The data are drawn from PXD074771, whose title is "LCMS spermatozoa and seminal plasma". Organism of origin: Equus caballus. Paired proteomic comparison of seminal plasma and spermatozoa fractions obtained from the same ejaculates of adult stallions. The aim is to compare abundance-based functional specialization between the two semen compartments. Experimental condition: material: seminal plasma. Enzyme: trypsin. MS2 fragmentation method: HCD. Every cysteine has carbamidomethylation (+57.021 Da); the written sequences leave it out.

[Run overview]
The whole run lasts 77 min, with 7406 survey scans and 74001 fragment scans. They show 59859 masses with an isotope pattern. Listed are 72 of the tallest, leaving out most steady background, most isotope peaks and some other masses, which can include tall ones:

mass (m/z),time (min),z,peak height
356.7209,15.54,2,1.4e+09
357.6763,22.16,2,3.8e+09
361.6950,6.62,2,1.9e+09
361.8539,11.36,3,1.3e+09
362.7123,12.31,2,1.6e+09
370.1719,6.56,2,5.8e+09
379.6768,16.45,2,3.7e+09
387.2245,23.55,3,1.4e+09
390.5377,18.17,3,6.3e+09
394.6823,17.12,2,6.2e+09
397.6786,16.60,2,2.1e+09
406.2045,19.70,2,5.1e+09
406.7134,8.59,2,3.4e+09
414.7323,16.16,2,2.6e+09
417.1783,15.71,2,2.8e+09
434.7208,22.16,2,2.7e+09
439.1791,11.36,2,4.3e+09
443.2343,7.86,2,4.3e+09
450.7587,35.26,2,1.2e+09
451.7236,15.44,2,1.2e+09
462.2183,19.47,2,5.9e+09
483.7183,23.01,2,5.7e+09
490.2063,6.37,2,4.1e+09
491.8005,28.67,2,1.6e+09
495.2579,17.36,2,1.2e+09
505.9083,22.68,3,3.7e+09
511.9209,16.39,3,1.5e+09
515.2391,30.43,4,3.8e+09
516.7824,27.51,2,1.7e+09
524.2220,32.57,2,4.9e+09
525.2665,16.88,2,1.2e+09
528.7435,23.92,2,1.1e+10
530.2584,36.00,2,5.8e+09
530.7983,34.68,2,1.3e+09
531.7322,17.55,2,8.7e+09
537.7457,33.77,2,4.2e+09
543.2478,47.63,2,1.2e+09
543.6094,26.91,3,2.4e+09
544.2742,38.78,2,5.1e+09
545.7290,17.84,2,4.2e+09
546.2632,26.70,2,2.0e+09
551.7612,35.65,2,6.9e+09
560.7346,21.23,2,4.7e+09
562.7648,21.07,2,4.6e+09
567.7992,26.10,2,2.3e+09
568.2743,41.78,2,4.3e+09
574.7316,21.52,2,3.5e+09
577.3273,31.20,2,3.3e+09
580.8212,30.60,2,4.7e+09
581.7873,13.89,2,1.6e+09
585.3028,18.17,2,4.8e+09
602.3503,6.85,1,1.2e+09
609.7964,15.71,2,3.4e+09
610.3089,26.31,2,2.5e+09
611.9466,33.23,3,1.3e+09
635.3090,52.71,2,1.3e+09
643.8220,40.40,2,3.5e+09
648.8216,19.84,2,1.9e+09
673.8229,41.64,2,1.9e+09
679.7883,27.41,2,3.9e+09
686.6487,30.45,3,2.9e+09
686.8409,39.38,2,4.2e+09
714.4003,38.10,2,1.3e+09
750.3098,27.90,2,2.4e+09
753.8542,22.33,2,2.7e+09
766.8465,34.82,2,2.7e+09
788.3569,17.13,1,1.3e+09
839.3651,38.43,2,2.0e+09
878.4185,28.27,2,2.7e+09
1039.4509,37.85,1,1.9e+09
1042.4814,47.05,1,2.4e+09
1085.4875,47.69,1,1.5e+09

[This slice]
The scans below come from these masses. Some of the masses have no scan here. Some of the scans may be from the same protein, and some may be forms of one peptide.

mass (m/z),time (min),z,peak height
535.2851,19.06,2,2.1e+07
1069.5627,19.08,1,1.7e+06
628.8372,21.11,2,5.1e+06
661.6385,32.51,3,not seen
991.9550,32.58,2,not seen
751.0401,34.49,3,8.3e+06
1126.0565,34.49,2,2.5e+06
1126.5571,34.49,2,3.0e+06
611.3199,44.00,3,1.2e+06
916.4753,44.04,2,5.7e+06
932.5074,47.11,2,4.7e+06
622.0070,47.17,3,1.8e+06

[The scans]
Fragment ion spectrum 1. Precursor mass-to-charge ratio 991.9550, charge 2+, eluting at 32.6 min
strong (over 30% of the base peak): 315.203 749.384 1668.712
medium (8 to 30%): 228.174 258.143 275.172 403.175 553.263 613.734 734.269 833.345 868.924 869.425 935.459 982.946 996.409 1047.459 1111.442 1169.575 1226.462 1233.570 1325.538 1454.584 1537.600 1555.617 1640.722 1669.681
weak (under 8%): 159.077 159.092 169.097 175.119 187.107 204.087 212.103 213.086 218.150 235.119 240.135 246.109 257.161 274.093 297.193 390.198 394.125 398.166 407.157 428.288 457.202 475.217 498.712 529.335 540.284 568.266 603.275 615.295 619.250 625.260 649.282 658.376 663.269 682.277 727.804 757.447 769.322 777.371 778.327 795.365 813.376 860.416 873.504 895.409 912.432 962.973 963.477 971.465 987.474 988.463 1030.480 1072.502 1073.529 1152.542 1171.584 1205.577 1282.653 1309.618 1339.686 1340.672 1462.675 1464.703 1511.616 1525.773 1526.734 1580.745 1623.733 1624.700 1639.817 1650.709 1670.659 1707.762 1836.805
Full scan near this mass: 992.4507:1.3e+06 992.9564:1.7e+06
Best candidate: RMDSEDVYDDVETIPAK
How sure: very high, 99%
Fragment matches: PA internal (169.097), y2 (218.150), y3-H2O (297.193), y3 (315.203), YDD internal (394.125), b3 (403.175), y4 (428.288), b8++ (498.712), y5 (529.335), b10++ (613.734), b5 (619.250), y6 (658.376), b11++ (663.269), b12++ (727.804), b6 (734.269), y7 (757.447), b13-H2O++ (769.322), b13++ (778.327), b7 (833.345), precursor-H2O++ (982.946), b8 (996.409), b9 (1111.442), b10 (1226.462), b11 (1325.538), b12 (1454.584), b13-H2O (1537.600), b13 (1555.617), y14 (1580.745), a14 (1640.722), b14-H2O (1650.709), b14 (1668.712), b16 (1836.805)

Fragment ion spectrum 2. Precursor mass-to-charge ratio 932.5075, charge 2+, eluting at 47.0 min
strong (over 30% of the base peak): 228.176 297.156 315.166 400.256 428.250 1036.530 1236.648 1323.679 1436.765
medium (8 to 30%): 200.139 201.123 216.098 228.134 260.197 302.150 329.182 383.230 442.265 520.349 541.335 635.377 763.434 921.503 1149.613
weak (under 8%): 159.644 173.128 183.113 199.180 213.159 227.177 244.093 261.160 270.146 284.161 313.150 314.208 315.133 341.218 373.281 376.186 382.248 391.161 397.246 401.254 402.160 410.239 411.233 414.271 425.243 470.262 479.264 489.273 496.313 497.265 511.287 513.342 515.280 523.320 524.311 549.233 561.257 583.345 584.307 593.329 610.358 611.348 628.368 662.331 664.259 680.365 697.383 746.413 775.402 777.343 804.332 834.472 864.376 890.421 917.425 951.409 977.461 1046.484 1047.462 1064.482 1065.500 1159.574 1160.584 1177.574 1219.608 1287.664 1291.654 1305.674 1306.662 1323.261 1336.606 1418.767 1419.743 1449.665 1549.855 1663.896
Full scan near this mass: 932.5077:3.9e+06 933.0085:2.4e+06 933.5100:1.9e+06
Best candidate: VTNILSSLDSAQDFLIK
How sure: very high, 99%
Fragment matches: a2 (173.128), b2-H2O (183.113), IL-CO internal (199.180), NI-CO internal (200.139), b2 (201.123), TN internal (216.098), IL internal (227.177), NI internal (228.134), QD internal (244.093), y2 (260.197), FL internal (261.160), b3-H2O (297.156), ILS internal (314.208), AQD internal (315.133), b3 (315.166), TNI internal (329.182), NIL internal (341.218), y3 (373.281), DFL internal (376.186), QDF internal (391.161), a4 (400.256), DSAQ internal (402.160), b4-H2O (410.239), b4 (428.250), TNIL internal (442.265), DFLI internal (489.273), a5 (513.342), y4 (520.349), b5-H2O (523.320), b5-NH3 (524.311), b5 (541.335), b6-H2O (610.358), b6 (628.368), y5 (635.377), b7-H2O (697.383), y6-NH3 (746.413), y6 (763.434), y7 (834.472), y8 (921.503), y9 (1036.530), y10 (1149.613), y11 (1236.648), y12-H2O (1305.674), y12-NH3 (1306.662), y12 (1323.679), y13-NH3 (1419.743), y13 (1436.765), y14 (1549.855), y15 (1663.896)

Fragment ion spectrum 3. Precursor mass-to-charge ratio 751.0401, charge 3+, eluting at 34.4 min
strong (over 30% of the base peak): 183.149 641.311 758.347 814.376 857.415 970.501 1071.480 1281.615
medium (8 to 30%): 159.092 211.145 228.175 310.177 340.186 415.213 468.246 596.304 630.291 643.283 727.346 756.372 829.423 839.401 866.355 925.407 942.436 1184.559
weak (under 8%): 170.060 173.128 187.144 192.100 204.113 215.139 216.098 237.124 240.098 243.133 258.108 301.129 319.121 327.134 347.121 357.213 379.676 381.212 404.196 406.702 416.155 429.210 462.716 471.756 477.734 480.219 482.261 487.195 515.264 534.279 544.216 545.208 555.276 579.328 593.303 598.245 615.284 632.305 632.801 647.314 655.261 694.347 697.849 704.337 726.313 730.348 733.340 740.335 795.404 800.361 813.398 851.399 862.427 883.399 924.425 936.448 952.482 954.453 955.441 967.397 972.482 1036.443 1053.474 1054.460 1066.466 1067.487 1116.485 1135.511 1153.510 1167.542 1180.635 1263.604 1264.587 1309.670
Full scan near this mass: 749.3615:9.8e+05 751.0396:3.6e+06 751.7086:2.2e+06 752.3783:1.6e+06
Best candidate: TIYHDQVIPLEQSMNTAYK
How sure: very high, 99%
Fragment matches: IP-CO internal (183.149), a2 (187.144), IP internal (211.145), b2 (215.139), QS internal (216.098), EQ-H2O internal (240.098), LE internal (243.133), EQ internal (258.108), YH internal (301.129), y2 (310.177), PLE internal (340.186), b6++ (379.676), y3 (381.212), YHD internal (416.155), b7++ (429.210), y8-H2O++ (462.716), PLEQ internal (468.246), HDQV internal (480.219), y4 (482.261), b4 (515.264), b9++ (534.279), YHDQ internal (544.216), PLEQS internal (555.276), y5 (596.304), b5 (630.291), y11-H2O++ (632.305), y11-NH3++ (632.801), y11++ (641.311), y12++ (697.849), y6 (727.346), a6 (730.348), b6-H2O (740.335), b6 (758.347), y7 (814.376), a7 (829.423), b7-H2O (839.401), b7 (857.415), y8-H2O (924.425), y8-NH3 (925.407), y8 (942.436), b8-H2O (952.482), b8 (970.501), y9-H2O (1053.474), y9-NH3 (1054.460), y9 (1071.480), y10-NH3 (1167.542), b10 (1180.635), y10 (1184.559), y11-H2O (1263.604), y11-NH3 (1264.587), y11 (1281.615), b11 (1309.670)

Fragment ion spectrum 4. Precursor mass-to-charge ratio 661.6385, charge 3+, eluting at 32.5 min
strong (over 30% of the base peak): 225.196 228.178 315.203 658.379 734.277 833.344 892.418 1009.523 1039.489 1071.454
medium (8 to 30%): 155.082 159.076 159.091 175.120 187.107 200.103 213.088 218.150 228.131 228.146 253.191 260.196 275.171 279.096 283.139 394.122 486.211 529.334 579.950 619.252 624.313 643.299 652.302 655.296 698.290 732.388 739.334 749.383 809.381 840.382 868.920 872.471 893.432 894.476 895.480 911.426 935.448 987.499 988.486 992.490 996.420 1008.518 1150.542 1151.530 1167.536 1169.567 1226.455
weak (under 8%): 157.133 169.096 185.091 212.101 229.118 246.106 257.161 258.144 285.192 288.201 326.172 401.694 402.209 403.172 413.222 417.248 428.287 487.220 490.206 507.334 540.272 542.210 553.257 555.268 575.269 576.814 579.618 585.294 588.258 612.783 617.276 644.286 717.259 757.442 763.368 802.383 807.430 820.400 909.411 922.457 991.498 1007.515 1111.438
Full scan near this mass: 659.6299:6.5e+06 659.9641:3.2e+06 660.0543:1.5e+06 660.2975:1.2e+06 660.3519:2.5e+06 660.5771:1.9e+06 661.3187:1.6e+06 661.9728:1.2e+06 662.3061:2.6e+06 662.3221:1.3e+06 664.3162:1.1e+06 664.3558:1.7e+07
Same neutral mass as scan 1, at another charge and at about the same time. The peaks in common include scan 1's b9, b10, y2, y3, y4, y5, y6 and y7.
Best candidate: RMDSEDVYDDVETIPAK
How sure: very high, 99%
Fragment matches: y2 (218.150), y3 (315.203), YDD internal (394.122), b3 (403.172), y4 (428.287), b4 (490.206), y5 (529.334), b5 (619.252), y6 (658.379), b6-NH3 (717.259), b6 (734.277), y7 (757.442), b7 (833.344), y8 (872.471), y9 (987.499), b8 (996.420), b9 (1111.438), b10 (1226.455)

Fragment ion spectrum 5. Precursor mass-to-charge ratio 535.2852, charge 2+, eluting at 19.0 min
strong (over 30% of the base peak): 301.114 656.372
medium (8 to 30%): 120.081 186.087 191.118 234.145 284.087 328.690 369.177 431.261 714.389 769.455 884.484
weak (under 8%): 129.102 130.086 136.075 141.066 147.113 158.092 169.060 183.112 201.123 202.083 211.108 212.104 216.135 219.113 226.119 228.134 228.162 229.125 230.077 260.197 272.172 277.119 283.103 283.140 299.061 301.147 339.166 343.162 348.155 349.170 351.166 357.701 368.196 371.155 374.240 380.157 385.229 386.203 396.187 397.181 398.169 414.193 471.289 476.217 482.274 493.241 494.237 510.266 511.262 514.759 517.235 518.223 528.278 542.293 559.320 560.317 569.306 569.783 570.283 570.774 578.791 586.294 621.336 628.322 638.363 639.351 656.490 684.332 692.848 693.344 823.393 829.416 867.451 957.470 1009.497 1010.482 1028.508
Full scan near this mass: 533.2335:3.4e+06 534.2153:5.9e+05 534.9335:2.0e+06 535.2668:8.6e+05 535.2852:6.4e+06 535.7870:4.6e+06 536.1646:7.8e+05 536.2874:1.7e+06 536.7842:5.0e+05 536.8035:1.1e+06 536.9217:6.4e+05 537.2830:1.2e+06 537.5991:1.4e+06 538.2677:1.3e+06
Best candidate: ANDLPQGNLK
How sure: very high, 99%
Fragment matches: y1-H2O (129.102), y1-NH3 (130.086), y1 (147.113), a2 (158.092), b2-NH3 (169.060), b2 (186.087), ND-CO internal (202.083), PQ internal (226.119), NL internal (228.134), ND internal (230.077), y2 (260.197), b3-H2O (283.103), PQG internal (283.140), b3-NH3 (284.087), b3 (301.114), y6++ (328.690), NDL internal (343.162), y3 (374.240), y7++ (385.229), b4-H2O (396.187), PQGN internal (397.181), y4 (431.261), b5-H2O (493.241), PQGNL internal (510.266), y5-NH3 (542.293), y5 (559.320), y6-NH3 (639.351), y6 (656.372), y7 (769.455), y8-NH3 (867.451), y8 (884.484)
Another precursor seems to contribute: AFEVQAQDPNRAEK, 3+, precursor 534.93. Ions: b2 (219.113), b3 (348.155), y6 (714.389), y7 (829.416), y8 (957.470), y9 (1028.508)

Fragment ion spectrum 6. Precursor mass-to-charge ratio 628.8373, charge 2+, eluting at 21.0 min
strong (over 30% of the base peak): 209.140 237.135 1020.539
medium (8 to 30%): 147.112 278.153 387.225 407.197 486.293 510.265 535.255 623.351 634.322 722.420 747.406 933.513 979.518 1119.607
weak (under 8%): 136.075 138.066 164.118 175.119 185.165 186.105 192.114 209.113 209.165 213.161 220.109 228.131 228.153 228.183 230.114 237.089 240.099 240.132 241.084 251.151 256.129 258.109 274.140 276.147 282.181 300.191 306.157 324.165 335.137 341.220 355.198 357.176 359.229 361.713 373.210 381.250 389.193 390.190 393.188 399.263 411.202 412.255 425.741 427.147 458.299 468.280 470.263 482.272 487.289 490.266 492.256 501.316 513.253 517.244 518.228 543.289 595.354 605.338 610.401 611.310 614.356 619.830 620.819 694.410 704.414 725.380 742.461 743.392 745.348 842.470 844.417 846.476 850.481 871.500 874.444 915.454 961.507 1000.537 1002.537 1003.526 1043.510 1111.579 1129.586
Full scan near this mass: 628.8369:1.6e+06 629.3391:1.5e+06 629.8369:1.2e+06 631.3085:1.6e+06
Best candidate: HVSSVIVQEMK
How sure: very high, 99%
Fragment matches: y1 (147.112), VI-CO internal (185.165), a2 (209.140), VI internal (213.161), QE-CO internal (230.114), b2 (237.135), QE-H2O internal (240.099), VSS-H2O internal (256.129), QE internal (258.109), VSS internal (274.140), y2 (278.153), SVI-H2O internal (282.181), SVI internal (300.191), b3-H2O (306.157), b3 (324.165), IVQ internal (341.220), VQE internal (357.176), b7++ (361.713), VSSV internal (373.210), SSVI internal (387.225), b4-H2O (393.188), SVIV internal (399.263), y3 (407.197), b4 (411.202), b8++ (425.741), IVQE internal (470.263), a5 (482.272), b9++ (490.266), b5-H2O (492.256), b5 (510.265), y4-H2O (517.244), y4-NH3 (518.228), y4 (535.255), a6 (595.354), b6-H2O (605.338), precursor-H2O++ (619.830), b6 (623.351), y5 (634.322), b7-H2O (704.414), b7 (722.420), y6 (747.406), y7 (846.476), b8 (850.481), y8 (933.513), b9-H2O (961.507), b9 (979.518), y9-H2O (1002.537), y9-NH3 (1003.526), y9 (1020.539), y10 (1119.607)

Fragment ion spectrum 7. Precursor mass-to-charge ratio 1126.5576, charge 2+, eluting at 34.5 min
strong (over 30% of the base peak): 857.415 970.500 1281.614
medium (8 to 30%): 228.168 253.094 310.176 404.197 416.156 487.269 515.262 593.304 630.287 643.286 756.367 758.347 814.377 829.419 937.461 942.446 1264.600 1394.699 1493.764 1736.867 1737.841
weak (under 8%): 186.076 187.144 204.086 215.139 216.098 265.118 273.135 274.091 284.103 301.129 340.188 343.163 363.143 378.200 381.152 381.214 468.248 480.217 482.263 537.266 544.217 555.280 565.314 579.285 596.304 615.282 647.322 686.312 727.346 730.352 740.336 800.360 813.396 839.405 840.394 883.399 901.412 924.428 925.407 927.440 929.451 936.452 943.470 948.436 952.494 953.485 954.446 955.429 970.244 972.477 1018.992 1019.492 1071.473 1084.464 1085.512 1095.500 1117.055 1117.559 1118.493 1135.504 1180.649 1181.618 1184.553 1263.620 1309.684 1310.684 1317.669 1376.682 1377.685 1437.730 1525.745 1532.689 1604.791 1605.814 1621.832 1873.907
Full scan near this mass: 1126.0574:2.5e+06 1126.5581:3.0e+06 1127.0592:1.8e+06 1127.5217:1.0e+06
Best candidate: TIYHDQVIPLEQSMNTAYK via the M+1 peak
How sure: very high, 99%
Fragment matches: a2 (187.144), b2 (215.139), QS internal (216.098), HD internal (253.094), YH-CO internal (273.135), YH internal (301.129), y2 (310.176), PLE internal (340.188), DQV internal (343.163), b3 (378.200), HDQ internal (381.152), y3 (381.214), YHD internal (416.156), PLEQ internal (468.248), HDQV internal (480.217), y4 (482.263), a4 (487.269), b4 (515.262), YHDQ internal (544.217), PLEQS internal (555.280), y5-NH3 (579.285), y5 (596.304), b5 (630.287), y6 (727.346), a6 (730.352), b6-H2O (740.336), b6 (758.347), y7 (814.377), a7 (829.419), b7-H2O (839.405), b7-NH3 (840.394), b7 (857.415), y8-H2O (924.428), y8-NH3 (925.407), b16-NH3++ (927.440), y16++ (937.461), y8 (942.446), b8-H2O (952.494), b8-NH3 (953.485), b8 (970.500), y17++ (1018.992), y17++ M+1 (1019.492), y9 (1071.473), precursor-H2O++ (1117.055), precursor-NH3++ (1117.559), b10 (1180.649), y10 (1184.553), y11-H2O (1263.620), y11-NH3 (1264.600), y11 (1281.614), b11 (1309.684), b11 M+1 (1310.684), y12-H2O (1376.682), y12-NH3 (1377.685), y12 (1394.699), b12 (1437.730), y13 (1493.764), y14-NH3 (1604.791), y14 (1621.832), y15 (1736.867), y16 (1873.907)

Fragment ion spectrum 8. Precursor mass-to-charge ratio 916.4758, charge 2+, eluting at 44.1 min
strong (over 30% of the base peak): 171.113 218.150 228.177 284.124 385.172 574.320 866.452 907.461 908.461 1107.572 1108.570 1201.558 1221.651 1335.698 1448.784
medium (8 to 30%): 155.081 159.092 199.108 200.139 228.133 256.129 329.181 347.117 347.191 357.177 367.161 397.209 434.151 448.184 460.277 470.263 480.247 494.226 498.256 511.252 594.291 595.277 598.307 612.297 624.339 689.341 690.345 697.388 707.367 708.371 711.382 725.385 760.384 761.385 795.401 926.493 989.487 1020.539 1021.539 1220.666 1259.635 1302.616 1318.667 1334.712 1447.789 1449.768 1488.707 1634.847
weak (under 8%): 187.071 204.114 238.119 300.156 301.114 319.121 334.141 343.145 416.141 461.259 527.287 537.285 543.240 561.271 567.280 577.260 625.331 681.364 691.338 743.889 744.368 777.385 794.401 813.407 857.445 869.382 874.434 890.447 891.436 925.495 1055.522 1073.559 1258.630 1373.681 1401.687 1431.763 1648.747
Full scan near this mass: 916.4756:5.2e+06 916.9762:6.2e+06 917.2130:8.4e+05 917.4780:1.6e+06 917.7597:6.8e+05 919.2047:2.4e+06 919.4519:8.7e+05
Best candidate: TPGELNLSLFADNLEAK
How sure: very high, 99%
Fragment matches: PG internal (155.081), a2 (171.113), GE internal (187.071), b2 (199.108), y2-H2O (200.139), y2 (218.150), a3 (228.133), b3-H2O (238.119), b3 (256.129), PGE internal (284.124), GEL internal (300.156), ADN internal (301.114), y3-H2O (329.181), FAD internal (334.141), y3 (347.191), a4 (357.177), b4-H2O (367.161), b4 (385.172), PGEL internal (397.209), FADN internal (448.184), y4 (460.277), a5 (470.263), b5-H2O (480.247), b5 (498.256), PGELN internal (511.252), y5 (574.320), b6-H2O (594.291), b6-NH3 (595.277), b6 (612.297), PGELNL internal (624.339), y6 (689.341), a7 (697.388), b7-H2O (707.367), b7 (725.385), y7 (760.384), b8-H2O (794.401), b8-NH3 (795.401), y16-NH3++ (857.445), y8 (907.461), b9-NH3 (908.461), b9 (925.495), y9 (1020.539), y9 M+1 (1021.539), y10 (1107.572), y11 (1220.666), b12 (1258.630), b12 M+1 (1259.635), y12 (1334.712), y13 (1447.789)

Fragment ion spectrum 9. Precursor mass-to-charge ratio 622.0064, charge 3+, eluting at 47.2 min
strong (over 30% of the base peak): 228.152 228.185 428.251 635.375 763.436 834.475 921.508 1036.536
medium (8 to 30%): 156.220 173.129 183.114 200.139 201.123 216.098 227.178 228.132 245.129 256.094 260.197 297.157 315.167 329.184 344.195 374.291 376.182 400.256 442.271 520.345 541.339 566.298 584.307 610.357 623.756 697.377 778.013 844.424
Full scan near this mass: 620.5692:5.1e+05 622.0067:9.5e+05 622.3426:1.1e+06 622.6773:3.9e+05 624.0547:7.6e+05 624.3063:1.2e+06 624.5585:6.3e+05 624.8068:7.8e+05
Same neutral mass as scan 2, in a different charge state and at about the same time. The peaks in common include that scan's b5, y2, y4, y5, y6, y7, y8 and y9.
Best candidate: VTNILSSLDSAQDFLIK
How sure: very high, 99%
Fragment matches: a2 (173.129), b2-H2O (183.114), b2 (201.123), TN internal (216.098), IL internal (227.178), y2 (260.197), b3-H2O (297.157), b3 (315.167), TNI internal (329.184), a4 (400.256), b4 (428.251), y4 (520.345), b5 (541.339), y10-H2O++ (566.298), b6-H2O (610.357), y5 (635.375), y6 (763.436), y7 (834.475), y8 (921.508), y9 (1036.536)

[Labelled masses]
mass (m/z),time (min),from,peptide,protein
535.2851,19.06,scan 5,ANDLPQGNLK,PROM1
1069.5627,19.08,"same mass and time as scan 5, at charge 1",ANDLPQGNLK,PROM1
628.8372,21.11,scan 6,HVSSVIVQEMK,PROM1
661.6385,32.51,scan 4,RMDSEDVYDDVETIPAK,PROM1
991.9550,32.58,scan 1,RMDSEDVYDDVETIPAK,PROM1
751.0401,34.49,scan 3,TIYHDQVIPLEQSMNTAYK,PROM1
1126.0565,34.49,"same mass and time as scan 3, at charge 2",TIYHDQVIPLEQSMNTAYK,PROM1
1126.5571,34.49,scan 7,TIYHDQVIPLEQSMNTAYK via the M+1 peak,PROM1
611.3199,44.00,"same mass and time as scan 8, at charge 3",TPGELNLSLFADNLEAK,PROM1
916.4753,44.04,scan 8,TPGELNLSLFADNLEAK,PROM1
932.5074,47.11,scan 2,VTNILSSLDSAQDFLIK,PROM1
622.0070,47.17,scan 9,VTNILSSLDSAQDFLIK,PROM1

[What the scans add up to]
- Scans 1, 2, 3, 4, 5, 6, 7, 8 and 9: 6 peptides of Prominin 1 (PROM1, A0A9L0RQ25). These scans cover residues 633-659, 671-689, 705-732 and 813-829 of its 831 residues.